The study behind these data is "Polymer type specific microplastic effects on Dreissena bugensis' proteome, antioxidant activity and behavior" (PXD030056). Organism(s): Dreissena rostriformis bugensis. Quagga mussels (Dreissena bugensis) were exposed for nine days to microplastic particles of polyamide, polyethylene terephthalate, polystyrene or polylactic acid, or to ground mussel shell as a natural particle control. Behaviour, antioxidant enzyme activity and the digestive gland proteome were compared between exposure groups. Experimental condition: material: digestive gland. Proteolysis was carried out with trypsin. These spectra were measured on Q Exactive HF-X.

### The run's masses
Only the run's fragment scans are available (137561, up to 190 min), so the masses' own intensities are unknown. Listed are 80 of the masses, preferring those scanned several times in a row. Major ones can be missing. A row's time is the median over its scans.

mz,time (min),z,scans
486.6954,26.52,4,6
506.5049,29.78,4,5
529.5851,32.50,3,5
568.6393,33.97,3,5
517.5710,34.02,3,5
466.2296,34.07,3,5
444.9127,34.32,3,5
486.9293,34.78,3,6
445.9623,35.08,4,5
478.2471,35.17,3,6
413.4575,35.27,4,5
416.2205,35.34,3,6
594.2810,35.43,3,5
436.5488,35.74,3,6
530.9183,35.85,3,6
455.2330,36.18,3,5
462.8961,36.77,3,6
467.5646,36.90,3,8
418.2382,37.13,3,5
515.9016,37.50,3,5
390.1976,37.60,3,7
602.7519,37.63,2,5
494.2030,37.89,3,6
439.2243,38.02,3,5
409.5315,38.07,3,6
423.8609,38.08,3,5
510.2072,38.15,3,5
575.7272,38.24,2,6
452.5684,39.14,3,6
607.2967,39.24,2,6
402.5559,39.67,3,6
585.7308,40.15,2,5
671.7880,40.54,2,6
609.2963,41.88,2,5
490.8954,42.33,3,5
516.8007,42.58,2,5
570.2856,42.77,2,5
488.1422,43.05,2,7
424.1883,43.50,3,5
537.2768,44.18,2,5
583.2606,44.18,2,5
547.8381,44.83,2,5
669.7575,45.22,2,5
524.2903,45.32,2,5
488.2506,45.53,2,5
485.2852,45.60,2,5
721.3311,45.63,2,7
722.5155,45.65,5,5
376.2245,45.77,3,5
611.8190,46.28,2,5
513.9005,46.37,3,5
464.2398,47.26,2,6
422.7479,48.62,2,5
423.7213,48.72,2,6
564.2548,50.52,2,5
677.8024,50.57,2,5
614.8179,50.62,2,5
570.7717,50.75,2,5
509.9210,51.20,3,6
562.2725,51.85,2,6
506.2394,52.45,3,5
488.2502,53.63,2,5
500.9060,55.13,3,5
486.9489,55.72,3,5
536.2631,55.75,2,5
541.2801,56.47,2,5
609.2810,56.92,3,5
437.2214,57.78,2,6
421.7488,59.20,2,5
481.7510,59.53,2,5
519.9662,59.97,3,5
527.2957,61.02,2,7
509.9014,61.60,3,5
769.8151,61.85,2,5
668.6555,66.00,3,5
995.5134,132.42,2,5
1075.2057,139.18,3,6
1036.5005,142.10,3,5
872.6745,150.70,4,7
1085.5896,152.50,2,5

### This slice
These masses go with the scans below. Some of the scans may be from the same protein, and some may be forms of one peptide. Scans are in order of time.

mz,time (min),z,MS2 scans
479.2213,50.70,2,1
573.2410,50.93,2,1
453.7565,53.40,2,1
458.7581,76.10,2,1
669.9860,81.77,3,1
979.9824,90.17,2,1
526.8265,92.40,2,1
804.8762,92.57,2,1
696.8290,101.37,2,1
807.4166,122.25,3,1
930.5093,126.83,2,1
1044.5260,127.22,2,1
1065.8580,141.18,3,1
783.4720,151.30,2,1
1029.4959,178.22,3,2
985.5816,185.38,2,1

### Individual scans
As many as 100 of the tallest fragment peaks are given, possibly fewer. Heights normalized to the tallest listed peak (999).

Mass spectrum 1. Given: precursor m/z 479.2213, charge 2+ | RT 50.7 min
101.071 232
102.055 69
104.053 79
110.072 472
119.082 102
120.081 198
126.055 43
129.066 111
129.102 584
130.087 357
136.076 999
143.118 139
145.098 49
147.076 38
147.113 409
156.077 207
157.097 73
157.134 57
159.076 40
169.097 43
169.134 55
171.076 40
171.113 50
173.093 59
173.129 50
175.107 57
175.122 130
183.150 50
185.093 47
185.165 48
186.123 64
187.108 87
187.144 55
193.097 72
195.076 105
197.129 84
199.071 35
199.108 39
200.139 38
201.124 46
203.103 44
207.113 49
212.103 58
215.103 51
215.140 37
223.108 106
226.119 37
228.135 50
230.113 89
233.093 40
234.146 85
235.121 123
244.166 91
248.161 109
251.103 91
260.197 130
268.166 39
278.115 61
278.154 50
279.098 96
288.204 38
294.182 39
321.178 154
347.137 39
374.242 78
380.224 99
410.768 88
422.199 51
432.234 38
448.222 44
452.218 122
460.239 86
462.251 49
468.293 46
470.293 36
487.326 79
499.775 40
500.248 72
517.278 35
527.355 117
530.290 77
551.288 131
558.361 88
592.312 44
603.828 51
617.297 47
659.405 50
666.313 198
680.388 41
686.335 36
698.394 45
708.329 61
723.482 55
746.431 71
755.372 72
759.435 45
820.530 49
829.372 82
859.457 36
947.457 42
Ranked matches: {"GAYDVMSSK": "99%"}
Protein: Acetyl-coenzyme A carboxylase carboxyl transferase subunit beta domain-containing protein (DPMN_132503, A0A9D4FW99, Dreissena polymorpha)
Fragment matches: 101.07: a2, 104.05: immonium M, 129.07: b2, 129.10: y1-H2O, 130.09: y1-NH3, 136.08: immonium Y, 147.11: y1, 234.15: y2, 321.18: y3, 452.22: y4, 551.29: y5, 666.31: y6, 829.37: y7

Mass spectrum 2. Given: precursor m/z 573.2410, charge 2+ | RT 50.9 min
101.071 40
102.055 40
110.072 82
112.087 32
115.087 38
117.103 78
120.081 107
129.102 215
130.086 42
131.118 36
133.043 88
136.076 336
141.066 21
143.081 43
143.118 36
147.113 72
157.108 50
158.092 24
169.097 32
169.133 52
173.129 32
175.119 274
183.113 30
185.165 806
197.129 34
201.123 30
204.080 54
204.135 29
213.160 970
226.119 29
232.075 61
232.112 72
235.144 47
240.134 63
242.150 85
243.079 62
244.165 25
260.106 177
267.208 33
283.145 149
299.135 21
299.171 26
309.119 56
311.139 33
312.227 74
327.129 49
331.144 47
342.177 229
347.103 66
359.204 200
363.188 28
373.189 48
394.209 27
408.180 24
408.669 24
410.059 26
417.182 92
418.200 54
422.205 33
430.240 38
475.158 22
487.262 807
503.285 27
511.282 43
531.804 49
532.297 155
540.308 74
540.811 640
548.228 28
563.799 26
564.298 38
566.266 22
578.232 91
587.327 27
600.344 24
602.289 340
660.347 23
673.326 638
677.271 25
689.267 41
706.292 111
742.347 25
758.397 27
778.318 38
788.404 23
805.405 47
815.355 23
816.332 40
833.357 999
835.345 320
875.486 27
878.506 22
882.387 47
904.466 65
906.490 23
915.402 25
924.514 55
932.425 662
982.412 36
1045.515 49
Ranked matches: {"YFGTEEEDR": "90%"}
Protein: Importin subunit alpha (DPMN_044997, A0A9D4D6W7, Dreissena polymorpha)
Fragment matches: 102.06: immonium E, 112.09: immonium R-NH3, 120.08: immonium F, 136.08: immonium Y, 157.11: y1-H2O, 158.09: y1-NH3, 175.12: y1, 283.15: a2, 311.14: b2, 548.23: y4, 677.27: y5, 778.32: y6, 835.35: y7, 982.41: y8
Further peaks fit a co-eluting peptide: VLVC[Carbamidomethyl]ADGAPSR [z=2] - 213.16: b2, 312.23: b3, 359.20: y3, 430.24: y4, 487.26: y5, 602.29: y6, 673.33: y7, 833.36: y8, 932.43: y9, 1045.52: y10

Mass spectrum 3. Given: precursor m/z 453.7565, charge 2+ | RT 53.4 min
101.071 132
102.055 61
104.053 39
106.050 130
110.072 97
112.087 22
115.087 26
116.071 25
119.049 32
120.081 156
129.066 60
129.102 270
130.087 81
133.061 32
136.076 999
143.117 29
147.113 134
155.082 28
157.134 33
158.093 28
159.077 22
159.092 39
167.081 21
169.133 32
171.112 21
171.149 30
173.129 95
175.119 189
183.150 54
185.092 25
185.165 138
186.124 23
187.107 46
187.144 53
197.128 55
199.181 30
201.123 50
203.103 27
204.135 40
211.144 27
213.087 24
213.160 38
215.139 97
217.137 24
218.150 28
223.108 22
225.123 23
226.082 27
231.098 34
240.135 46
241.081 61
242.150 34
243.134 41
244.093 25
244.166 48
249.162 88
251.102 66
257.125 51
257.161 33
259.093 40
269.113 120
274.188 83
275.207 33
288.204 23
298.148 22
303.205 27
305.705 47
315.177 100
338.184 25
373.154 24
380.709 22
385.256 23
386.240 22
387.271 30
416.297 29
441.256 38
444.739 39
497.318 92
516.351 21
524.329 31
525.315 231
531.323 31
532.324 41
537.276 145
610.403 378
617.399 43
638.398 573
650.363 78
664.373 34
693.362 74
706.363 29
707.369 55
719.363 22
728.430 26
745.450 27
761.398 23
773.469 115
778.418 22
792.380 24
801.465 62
Ranked matches: none found

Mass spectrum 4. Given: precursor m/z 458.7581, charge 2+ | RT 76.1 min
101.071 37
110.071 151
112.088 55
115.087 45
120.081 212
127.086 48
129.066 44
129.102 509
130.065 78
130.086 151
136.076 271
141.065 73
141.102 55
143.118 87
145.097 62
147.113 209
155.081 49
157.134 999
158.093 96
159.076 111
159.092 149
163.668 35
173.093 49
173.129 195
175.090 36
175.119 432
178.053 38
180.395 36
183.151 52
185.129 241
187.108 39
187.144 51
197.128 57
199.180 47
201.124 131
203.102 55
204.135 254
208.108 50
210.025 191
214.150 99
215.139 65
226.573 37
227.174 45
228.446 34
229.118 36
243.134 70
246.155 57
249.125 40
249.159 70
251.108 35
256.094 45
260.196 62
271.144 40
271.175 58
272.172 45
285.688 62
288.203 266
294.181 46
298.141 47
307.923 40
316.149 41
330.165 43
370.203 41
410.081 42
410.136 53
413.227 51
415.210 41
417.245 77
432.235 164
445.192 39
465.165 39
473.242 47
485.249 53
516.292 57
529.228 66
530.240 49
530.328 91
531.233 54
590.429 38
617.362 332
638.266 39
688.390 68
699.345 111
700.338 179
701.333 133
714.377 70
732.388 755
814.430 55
Ranked matches: {"ALDSLELR": "99%"}
Protein: Importin subunit alpha (DPMN_044997, A0A9D4D6W7, Dreissena polymorpha)
Fragment matches: 112.09: immonium R-NH3, 157.13: a2, 158.09: y1-NH3, 175.12: y1, 185.13: b2, 271.18: y2-NH3, 288.20: y2, 298.14: internal LDS-H2O, 316.15: internal LDS, 330.17: internal SLE, 417.25: y3, 445.19: internal DSLE, 530.33: y4, 617.36: y5, 714.38: y6-H2O, 732.39: y6

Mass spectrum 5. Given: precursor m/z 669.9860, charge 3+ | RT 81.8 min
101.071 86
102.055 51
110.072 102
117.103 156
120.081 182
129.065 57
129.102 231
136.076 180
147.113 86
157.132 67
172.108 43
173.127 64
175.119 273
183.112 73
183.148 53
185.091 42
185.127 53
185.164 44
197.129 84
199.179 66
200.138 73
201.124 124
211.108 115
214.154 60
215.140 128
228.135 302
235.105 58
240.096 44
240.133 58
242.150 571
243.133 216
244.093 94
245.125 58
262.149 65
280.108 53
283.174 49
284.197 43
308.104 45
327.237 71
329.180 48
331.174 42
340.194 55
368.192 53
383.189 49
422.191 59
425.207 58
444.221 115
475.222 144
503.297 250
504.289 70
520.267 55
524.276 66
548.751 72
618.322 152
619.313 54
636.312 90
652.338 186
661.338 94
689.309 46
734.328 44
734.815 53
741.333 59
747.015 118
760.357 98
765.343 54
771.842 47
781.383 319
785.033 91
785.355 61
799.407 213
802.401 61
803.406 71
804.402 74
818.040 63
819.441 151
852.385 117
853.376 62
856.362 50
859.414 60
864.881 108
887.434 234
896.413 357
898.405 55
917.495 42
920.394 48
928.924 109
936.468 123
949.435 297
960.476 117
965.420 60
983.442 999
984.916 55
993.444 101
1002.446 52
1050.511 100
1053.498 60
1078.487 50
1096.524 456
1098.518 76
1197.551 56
Ranked matches: {"LAQDLSSAGYDPEHYVSR": "90%"}
Protein: Exocyst complex component 8 (DPMN_123023, A0A9D4GQI3, Dreissena polymorpha)
Fragment matches: 101.07: immonium Q, 102.06: immonium E, 110.07: immonium H, 136.08: immonium Y, 157.13: a2, 172.11: y3-H2O^2, 175.12: y1, 185.13: b2, 245.13: y2-NH3, 262.15: y2, 331.17: y5^2, 444.22: y7^2, 524.28: y4, 661.34: y5, 734.33: y13^2, 864.88: b16-H2O^2, 887.43: y7, 1002.45: y8

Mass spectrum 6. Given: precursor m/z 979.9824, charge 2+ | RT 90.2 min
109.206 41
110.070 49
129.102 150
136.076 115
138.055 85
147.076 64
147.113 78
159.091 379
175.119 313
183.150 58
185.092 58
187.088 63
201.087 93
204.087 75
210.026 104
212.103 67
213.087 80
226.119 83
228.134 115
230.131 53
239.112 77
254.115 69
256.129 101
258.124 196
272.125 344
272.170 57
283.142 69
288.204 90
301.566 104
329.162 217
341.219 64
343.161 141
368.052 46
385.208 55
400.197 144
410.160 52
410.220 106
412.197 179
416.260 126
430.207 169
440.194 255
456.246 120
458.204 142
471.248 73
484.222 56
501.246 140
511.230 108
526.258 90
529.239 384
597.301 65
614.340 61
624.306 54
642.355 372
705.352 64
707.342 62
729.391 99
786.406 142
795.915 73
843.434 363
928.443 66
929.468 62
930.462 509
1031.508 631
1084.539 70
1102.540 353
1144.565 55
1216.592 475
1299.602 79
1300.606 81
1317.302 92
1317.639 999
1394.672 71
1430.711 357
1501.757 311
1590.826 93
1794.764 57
Ranked matches: {"EAAWAITNATSGGSPEQIR": "99%"}
Protein: Importin subunit alpha (DPMN_044997, A0A9D4D6W7, Dreissena polymorpha)
Fragment matches: 159.09: immonium W, 175.12: y1, 185.09: internal SP, 201.09: b2, 254.12: b3-H2O, 258.12: internal AW, 272.13: b3, 288.20: y2, 329.16: internal AAW, 400.20: internal AAWA, 416.26: y3, 430.21: a4, 440.19: b4-H2O, 458.20: b4, 501.25: a5, 511.23: b5-H2O, 529.24: b5, 624.31: b6-H2O, 642.36: y5, 707.34: y14-NH3^2, 729.39: y6, 786.41: y7, 843.43: y8, 928.44: b9, 930.46: y9, 1031.51: y10, 1084.54: y11-H2O, 1102.54: y11, 1216.59: y12, 1299.60: b14-H2O, 1300.61: b14-H2O iso1, 1317.64: y13, 1430.71: y14, 1501.76: y15

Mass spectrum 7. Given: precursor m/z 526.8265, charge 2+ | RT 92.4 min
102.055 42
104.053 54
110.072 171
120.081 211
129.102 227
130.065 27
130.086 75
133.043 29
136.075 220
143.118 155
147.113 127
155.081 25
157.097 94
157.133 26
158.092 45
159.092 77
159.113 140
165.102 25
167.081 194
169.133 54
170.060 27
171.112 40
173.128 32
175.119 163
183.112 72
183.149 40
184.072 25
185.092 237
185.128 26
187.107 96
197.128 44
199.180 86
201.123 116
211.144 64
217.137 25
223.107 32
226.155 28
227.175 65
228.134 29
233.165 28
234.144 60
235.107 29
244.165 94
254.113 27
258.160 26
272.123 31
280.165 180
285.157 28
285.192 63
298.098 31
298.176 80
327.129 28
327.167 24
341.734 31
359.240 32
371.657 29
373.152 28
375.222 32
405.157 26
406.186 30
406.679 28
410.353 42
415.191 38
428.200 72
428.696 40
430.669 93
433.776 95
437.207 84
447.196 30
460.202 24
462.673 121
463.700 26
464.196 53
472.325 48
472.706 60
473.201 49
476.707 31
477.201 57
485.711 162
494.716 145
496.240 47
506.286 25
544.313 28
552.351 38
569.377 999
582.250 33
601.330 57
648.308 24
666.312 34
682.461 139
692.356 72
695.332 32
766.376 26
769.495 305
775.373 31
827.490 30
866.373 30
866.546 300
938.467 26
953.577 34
Ranked matches: {"VSPSLPILAR": "99%"}
Protein: Importin subunit alpha (DPMN_044997, A0A9D4D6W7, Dreissena polymorpha)
Fragment matches: 158.09: y1-NH3, 159.11: a2, 175.12: y1, 187.11: b2, 254.11: internal SPS-H2O, 272.12: internal SPS, 280.17: internal PSL-H2O, 285.19: y5^2, 298.18: internal PSL, 341.73: y6^2, 359.24: y3, 433.78: y8^2, 472.33: y4, 552.35: y5-NH3, 569.38: y5, 682.46: y6, 769.50: y7, 866.55: y8, 953.58: y9

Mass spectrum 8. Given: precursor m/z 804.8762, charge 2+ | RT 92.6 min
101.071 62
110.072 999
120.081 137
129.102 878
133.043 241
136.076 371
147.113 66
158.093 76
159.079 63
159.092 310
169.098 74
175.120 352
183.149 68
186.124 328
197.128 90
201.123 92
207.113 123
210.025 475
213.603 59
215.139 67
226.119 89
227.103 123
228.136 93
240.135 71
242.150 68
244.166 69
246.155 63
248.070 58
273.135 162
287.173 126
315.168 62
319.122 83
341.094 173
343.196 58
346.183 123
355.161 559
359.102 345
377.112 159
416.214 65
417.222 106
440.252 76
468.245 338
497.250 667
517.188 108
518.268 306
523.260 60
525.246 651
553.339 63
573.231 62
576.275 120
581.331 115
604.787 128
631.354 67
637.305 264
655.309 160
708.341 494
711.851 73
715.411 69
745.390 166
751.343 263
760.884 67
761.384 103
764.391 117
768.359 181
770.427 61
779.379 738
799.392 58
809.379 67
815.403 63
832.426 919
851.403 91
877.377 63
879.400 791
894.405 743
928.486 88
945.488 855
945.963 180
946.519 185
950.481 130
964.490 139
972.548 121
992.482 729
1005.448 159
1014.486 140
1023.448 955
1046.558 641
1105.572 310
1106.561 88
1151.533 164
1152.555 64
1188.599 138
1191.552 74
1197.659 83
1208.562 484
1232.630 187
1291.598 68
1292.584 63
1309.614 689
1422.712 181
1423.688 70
Ranked matches: {"ESC[Carbamidomethyl]WTISNITAGNR": "99%"}
Protein: Importin subunit alpha (DPMN_044997, A0A9D4D6W7, Dreissena polymorpha)
Fragment matches: 133.04: immonium C(cam), 158.09: y1-NH3, 159.09: immonium W, 175.12: y1, 346.18: y3, 359.10: b3-H2O, 377.11: b3, 417.22: y4, 518.27: y5, 631.35: y6, 745.39: y7, 815.40: y8-NH3, 832.43: y8, 928.49: y9-NH3, 1046.56: y10, 1232.63: y11

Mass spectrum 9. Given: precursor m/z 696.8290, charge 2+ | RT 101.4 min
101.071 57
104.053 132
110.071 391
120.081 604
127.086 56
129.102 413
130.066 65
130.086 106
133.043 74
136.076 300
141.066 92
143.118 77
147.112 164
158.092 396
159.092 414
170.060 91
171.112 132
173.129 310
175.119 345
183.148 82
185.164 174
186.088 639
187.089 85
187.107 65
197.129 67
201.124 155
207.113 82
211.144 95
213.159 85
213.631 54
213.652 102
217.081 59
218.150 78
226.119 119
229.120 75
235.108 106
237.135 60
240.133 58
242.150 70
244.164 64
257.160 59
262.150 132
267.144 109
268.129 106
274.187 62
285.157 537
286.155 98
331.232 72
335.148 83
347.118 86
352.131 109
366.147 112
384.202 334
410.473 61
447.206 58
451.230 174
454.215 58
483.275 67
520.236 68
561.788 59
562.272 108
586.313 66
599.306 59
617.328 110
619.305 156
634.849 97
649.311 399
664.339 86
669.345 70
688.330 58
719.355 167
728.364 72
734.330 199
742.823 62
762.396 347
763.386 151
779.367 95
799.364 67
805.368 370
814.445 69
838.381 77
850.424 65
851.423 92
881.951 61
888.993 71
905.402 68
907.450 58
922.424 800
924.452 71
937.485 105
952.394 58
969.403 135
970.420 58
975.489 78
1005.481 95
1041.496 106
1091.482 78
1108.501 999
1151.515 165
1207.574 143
Ranked matches: {"NAVWC[Carbamidomethyl]LSNLC[Carbamidomethyl]R": "99%"}
Protein: Importin subunit alpha (DPMN_044997, A0A9D4D6W7, Dreissena polymorpha)
Fragment matches: 133.04: immonium C(cam), 158.09: a2, 159.09: immonium W, 175.12: y1, 186.09: b2, 187.09: b2 iso1, 257.16: a3, 267.14: b3-H2O, 268.13: b3-NH3, 285.16: b3, 335.15: y2, 454.22: b4-NH3, 562.27: y4, 649.31: y5, 762.40: y6, 905.40: y7-NH3, 922.42: y7, 1041.50: b9-NH3, 1091.48: y8-NH3, 1108.50: y8, 1207.57: y9

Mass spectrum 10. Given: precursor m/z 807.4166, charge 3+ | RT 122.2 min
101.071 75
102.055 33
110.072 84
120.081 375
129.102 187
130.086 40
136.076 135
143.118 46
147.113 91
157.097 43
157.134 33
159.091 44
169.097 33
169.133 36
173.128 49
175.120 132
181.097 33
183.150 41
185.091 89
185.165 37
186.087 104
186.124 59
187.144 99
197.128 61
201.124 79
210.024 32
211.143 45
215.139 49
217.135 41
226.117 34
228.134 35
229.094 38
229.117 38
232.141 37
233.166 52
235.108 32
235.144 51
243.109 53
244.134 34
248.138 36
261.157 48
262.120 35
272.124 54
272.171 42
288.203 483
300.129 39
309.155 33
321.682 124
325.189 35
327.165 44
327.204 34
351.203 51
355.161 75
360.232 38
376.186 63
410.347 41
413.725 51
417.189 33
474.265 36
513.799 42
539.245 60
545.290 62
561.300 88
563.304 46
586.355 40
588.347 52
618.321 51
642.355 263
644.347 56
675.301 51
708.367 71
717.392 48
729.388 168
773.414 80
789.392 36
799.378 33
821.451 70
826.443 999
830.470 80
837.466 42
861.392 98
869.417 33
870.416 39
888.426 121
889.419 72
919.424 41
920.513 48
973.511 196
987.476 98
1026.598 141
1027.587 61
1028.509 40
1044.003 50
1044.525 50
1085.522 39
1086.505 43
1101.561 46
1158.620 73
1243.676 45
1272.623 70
Ranked matches: {"FGKLDFLVNNGGGQFPSPAADIR": "99%"}
Protein: Peroxisomal trans-2-enoyl-CoA reductase (DPMN_075365, A0A9D3YKC5, Dreissena polymorpha)
Fragment matches: 101.07: immonium Q, 120.08: immonium F, 157.10: internal PS-CO, 169.10: internal PA, 175.12: y1, 185.09: internal PS, 186.09: internal GQ, 186.12: internal GK, 201.12: internal LD-CO, 229.09: internal NN, 229.12: internal LD, 233.17: internal FL-CO, 243.11: internal GGQ, 261.16: internal FL, 288.20: y2, 300.13: internal GGGQ, 321.68: y6^2, 327.17: internal SPAA, 327.20: internal LVN, 355.16: internal PAAD, 376.19: internal LDF, 413.73: y8^2, 474.27: y4, 539.25: internal PSPAAD, 561.30: b5, 642.36: y6, 708.37: b6, 729.39: y7, 789.39: b15-NH3^2, 821.45: b7, 826.44: y8, 920.51: b8, 973.51: y9, 1044.53: y20^2, 1101.56: y10, 1272.62: y13

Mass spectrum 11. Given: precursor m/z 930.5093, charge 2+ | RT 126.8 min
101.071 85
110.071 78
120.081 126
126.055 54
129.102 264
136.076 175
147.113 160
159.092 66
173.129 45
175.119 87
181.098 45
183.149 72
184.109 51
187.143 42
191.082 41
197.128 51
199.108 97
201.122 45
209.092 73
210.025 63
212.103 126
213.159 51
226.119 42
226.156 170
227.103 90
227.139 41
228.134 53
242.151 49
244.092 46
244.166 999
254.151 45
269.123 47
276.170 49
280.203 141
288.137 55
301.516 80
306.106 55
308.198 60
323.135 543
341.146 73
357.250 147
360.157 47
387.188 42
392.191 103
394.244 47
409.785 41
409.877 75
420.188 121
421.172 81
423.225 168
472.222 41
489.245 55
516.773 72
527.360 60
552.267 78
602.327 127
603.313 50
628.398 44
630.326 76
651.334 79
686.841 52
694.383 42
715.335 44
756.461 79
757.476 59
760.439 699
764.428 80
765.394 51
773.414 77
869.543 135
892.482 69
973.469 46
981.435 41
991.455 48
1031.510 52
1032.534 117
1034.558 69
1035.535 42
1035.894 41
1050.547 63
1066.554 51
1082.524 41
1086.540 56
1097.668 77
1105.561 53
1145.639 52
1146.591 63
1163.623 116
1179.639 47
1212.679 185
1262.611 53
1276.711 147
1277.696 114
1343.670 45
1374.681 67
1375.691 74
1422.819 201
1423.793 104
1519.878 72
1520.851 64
Ranked matches: {"EPNPPIDEVIQTGIIPK": "99%"}
Protein: Importin subunit alpha (DPMN_044997, A0A9D4D6W7, Dreissena polymorpha)
Fragment matches: 101.07: immonium Q, 129.10: y1-H2O, 147.11: y1, 184.11: internal PN-CO, 199.11: a2, 209.09: b2-H2O, 212.10: internal PN, 213.16: internal VI, 226.16: y2-H2O, 227.10: b2, 227.14: y2-NH3, 242.15: internal IQ, 244.17: y2, 308.20: internal PPI, 323.14: b3-H2O, 341.15: b3, 357.25: y3, 420.19: b4-H2O, 421.17: b4-NH3, 423.23: internal PPID, 527.36: y5, 552.27: internal PPIDE, 628.40: y6, 630.33: b6-H2O, 651.33: internal PPIDEV, 756.46: y7, 760.44: y14^2, 869.54: y8, 973.47: b9-H2O, 1086.54: b10-H2O, 1097.67: y10, 1212.68: y11, 1422.82: y13, 1519.88: y14

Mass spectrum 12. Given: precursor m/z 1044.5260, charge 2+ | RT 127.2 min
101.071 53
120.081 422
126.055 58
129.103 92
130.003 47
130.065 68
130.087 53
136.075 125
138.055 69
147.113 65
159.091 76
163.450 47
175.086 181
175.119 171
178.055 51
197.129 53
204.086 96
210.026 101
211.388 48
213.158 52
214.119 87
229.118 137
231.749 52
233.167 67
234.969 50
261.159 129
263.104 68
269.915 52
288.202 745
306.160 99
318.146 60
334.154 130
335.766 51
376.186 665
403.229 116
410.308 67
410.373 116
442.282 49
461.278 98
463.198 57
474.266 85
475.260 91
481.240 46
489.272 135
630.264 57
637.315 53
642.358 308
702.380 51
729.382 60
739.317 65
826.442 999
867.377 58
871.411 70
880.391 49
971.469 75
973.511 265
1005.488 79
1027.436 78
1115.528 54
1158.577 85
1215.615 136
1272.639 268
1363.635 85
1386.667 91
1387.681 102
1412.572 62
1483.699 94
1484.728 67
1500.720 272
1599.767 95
Relative to scan 10, the neutral mass is about 332.19 Da lighter. Shared peaks include that scan's y1, y2, y4, y6, y7, y8, y9 and y13. Shifted by that mass: that scan's b6 to 376.19 (b3 here), b7 to 489.27 (b4 here).
Ranked matches: {"LDFLVNNGGGQFPSPAADIR": "99%"}
Protein: Peroxisomal trans-2-enoyl-CoA reductase (DPMN_075365, A0A9D3YKC5, Dreissena polymorpha)
Fragment matches: 101.07: immonium Q, 120.08: immonium F, 175.12: y1, 213.16: internal LV, 214.12: internal VN, 229.12: b2, 261.16: internal FL, 263.10: internal DF, 288.20: y2, 376.19: b3, 403.23: y3, 461.28: a4, 474.27: y4, 489.27: b4, 642.36: y6, 702.38: b6, 729.38: y7, 826.44: y8, 973.51: y9, 1158.58: y11, 1215.62: y12, 1272.64: y13, 1386.67: y14, 1387.68: y14 iso1, 1483.70: y15-NH3, 1500.72: y15, 1599.77: y16

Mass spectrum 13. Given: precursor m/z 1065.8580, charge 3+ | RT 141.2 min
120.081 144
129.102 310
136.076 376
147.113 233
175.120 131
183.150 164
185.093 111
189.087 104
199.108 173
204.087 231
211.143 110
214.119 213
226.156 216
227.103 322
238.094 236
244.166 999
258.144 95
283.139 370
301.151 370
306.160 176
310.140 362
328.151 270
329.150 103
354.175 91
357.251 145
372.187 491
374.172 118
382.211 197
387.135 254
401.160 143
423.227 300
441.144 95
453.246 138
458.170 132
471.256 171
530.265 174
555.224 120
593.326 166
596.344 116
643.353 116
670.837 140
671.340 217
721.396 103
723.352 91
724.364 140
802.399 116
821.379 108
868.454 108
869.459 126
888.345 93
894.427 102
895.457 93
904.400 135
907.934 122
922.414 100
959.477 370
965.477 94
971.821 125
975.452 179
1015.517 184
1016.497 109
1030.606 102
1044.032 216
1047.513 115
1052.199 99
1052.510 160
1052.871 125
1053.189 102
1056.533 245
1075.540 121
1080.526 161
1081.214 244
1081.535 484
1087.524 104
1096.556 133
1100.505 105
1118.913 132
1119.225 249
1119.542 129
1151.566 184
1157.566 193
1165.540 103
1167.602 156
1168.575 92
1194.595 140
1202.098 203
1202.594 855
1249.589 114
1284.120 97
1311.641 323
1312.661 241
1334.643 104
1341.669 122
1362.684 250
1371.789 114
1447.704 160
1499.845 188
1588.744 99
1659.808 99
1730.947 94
Ranked matches: {"VNSVAPGSSIYSETAAANYGSADIFNSYIPK with an M+2 precursor": "90%"}
Protein: Peroxisomal trans-2-enoyl-CoA reductase (DPMN_075365, A0A9D3YKC5, Dreissena polymorpha)
Fragment matches: 120.08: immonium F, 129.10: y1-H2O, 136.08: immonium Y, 147.11: y1, 214.12: b2, 226.16: y2-H2O, 244.17: y2, 258.14: internal SVA, 283.14: b3-H2O, 301.15: b3, 357.25: y3, 372.19: internal NSVA, 382.21: b4-H2O, 453.25: b5-H2O, 471.26: b5, 721.40: y6, 868.45: y7, 869.46: y7 iso1, 895.46: b10-NH3, 1016.50: y19^2, 1075.54: b11, 1096.56: y9, 1167.60: y10, 1311.64: y12, 1588.74: y14, 1659.81: y15

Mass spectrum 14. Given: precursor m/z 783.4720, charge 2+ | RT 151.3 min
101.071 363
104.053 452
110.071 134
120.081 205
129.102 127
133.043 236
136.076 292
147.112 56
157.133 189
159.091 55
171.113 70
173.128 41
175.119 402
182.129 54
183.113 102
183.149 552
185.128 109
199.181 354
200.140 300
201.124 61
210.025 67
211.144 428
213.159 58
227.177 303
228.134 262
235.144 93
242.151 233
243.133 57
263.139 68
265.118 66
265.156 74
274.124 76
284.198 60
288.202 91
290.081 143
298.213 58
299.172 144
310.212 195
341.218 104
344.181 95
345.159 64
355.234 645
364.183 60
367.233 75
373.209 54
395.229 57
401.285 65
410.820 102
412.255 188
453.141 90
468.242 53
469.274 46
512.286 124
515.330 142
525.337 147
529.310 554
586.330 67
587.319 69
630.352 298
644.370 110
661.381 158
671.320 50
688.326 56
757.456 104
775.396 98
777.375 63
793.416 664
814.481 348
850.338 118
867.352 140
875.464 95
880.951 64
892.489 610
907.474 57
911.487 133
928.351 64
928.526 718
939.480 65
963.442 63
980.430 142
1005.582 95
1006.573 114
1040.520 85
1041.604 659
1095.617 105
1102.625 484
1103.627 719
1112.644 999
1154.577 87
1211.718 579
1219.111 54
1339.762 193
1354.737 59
Ranked matches: {"ILQVALNGLENILR": "99%"}
Protein: Importin subunit alpha (DPMN_044997, A0A9D4D6W7, Dreissena polymorpha)
Fragment matches: 101.07: immonium Q, 175.12: y1, 199.18: a2, 227.18: b2, 284.20: internal VAL, 288.20: y2, 299.17: internal QVA, 341.22: internal LQV, 355.23: b3, 401.29: y3, 412.26: internal LQVA, 515.33: y4, 525.34: b5, 644.37: y5, 661.38: y12-H2O^2, 757.46: y6, 814.48: y7, 911.49: y8-NH3, 928.53: y8, 1041.60: y9, 1095.62: y10-NH3, 1112.64: y10, 1211.72: y11, 1339.76: y12

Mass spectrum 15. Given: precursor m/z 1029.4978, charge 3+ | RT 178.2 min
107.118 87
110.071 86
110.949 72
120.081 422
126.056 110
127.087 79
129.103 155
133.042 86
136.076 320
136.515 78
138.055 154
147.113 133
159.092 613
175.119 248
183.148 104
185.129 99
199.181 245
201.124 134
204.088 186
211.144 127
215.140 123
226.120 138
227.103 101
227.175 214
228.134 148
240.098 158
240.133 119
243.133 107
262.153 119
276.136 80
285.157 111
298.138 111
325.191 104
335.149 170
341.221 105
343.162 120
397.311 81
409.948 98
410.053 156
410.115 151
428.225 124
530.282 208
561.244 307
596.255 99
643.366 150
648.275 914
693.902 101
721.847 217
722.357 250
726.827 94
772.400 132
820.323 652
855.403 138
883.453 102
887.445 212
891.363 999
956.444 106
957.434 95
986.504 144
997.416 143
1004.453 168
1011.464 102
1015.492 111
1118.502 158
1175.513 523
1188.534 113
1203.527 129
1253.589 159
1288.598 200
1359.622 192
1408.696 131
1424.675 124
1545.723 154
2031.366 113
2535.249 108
Ranked matches: {"LLSSEIEDVQEQAVWALGNIAGDSPEC[Carbamidomethyl]R": "99%"}
Protein: Importin subunit alpha (DPMN_044997, A0A9D4D6W7, Dreissena polymorpha)
Fragment matches: 133.04: immonium C(cam), 159.09: immonium W, 175.12: y1, 185.13: internal AL, 199.18: a2, 201.12: internal LS, 215.14: internal EI-CO, 227.10: internal PE, 227.18: b2, 228.13: internal VQ, 243.13: internal EI, 285.16: internal LGN, 335.15: y2, 343.16: internal DVQ, 530.28: b5, 561.24: y4, 643.37: b6, 648.28: y5, 772.40: b7, 820.32: y7, 887.45: b8, 891.36: y8, 986.50: b9, 1004.45: y9, 1118.50: y10, 1175.51: y11, 1288.60: y12, 1359.62: y13, 1424.68: b13-H2O, 1545.72: y14

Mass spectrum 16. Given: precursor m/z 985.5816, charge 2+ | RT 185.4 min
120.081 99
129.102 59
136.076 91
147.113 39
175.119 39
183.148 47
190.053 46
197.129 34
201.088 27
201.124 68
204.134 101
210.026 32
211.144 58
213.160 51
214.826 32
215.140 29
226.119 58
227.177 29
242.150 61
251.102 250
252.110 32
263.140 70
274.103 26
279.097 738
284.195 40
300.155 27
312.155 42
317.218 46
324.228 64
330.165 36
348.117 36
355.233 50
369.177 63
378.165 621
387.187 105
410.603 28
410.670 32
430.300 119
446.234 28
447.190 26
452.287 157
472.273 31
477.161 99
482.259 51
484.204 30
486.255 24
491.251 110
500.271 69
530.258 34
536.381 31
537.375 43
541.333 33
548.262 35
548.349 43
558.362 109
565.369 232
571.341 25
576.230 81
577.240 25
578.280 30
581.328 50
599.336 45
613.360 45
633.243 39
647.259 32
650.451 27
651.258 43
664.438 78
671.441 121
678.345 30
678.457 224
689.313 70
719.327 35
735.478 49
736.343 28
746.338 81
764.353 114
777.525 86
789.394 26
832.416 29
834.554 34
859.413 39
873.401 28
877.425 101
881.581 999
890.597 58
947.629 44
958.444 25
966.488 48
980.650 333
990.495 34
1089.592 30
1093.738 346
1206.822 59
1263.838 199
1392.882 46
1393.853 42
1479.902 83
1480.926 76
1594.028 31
Ranked matches: {"DYVLSEGILVPLLQLLGK": "99%"}
Protein: Importin subunit alpha (DPMN_044997, A0A9D4D6W7, Dreissena polymorpha)
Fragment matches: 129.10: y1-H2O, 136.08: immonium Y, 147.11: y1, 183.15: internal PL-CO, 197.13: internal VP, 201.12: internal LS, 204.13: y2, 211.14: internal PL, 213.16: internal VL, 227.18: internal IL, 242.15: internal LQ, 251.10: a2, 263.14: internal YV, 274.10: internal SEG, 279.10: b2, 284.20: internal GIL, 300.16: internal EGI, 312.16: internal LSE-H2O, 317.22: y3, 324.23: internal PLL, 330.17: internal LSE, 355.23: internal LLQ, 378.17: b3, 387.19: internal LSEG, 430.30: y4, 452.29: internal PLLQ, 491.25: b4, 541.33: y5-NH3, 558.36: y5, 565.37: internal PLLQL, 578.28: b5, 671.44: y6, 678.46: internal PLLQLL, 689.31: b6-H2O, 746.34: b7-H2O, 764.35: b7, 859.41: b8-H2O, 877.43: b8, 881.58: y8, 980.65: y9, 1089.59: b10, 1093.74: y10, 1206.82: y11, 1263.84: y12, 1392.88: y13, 1479.90: y14

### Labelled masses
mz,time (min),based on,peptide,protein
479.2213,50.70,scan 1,GAYDVMSSK,Acetyl-coenzyme A carboxylase carboxyl transferase subunit beta domain-containing protein (A0A9D4FW99)
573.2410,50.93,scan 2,YFGTEEEDR,Importin subunit alpha (A0A9D4D6W7)
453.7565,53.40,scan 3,unknown,-
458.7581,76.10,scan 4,ALDSLELR,Importin subunit alpha (A0A9D4D6W7)
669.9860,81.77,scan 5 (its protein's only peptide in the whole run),LAQDLSSAGYDPEHYVSR,Exocyst complex component 8 (A0A9D4GQI3) (rests on one peptide)
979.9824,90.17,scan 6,EAAWAITNATSGGSPEQIR,Importin subunit alpha (A0A9D4D6W7)
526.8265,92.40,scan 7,VSPSLPILAR,Importin subunit alpha (A0A9D4D6W7)
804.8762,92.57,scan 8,ESC[Carbamidomethyl]WTISNITAGNR,Importin subunit alpha (A0A9D4D6W7)
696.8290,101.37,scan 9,NAVWC[Carbamidomethyl]LSNLC[Carbamidomethyl]R,Importin subunit alpha (A0A9D4D6W7)
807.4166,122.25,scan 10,FGKLDFLVNNGGGQFPSPAADIR,Peroxisomal trans-2-enoyl-CoA reductase (A0A9D3YKC5)
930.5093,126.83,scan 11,EPNPPIDEVIQTGIIPK,Importin subunit alpha (A0A9D4D6W7)
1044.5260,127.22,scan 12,LDFLVNNGGGQFPSPAADIR,Peroxisomal trans-2-enoyl-CoA reductase (A0A9D3YKC5)
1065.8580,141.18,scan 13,VNSVAPGSSIYSETAAANYGSADIFNSYIPK with an M+2 precursor,Peroxisomal trans-2-enoyl-CoA reductase (A0A9D3YKC5)
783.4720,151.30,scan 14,ILQVALNGLENILR,Importin subunit alpha (A0A9D4D6W7)
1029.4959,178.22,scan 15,LLSSEIEDVQEQAVWALGNIAGDSPEC[Carbamidomethyl]R,Importin subunit alpha (A0A9D4D6W7)
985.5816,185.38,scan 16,DYVLSEGILVPLLQLLGK,Importin subunit alpha (A0A9D4D6W7)

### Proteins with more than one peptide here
- Scans 2, 4, 6, 7, 8, 9, 11, 14, 15 and 16: 10 peptides of Importin subunit alpha (DPMN_044997, A0A9D4D6W7, Dreissena polymorpha). These scans cover residues 18-25, 110-126, 173-218, 227-237, 248-257, 353-366, 395-413, 435-448 and 498-506 of its 534 residues.
- Scans 10, 12 and 13: 3 peptides of Peroxisomal trans-2-enoyl-CoA reductase (DPMN_075365, A0A9D3YKC5, Dreissena polymorpha). These scans cover residues 99-121 and 197-227 of its 310 residues.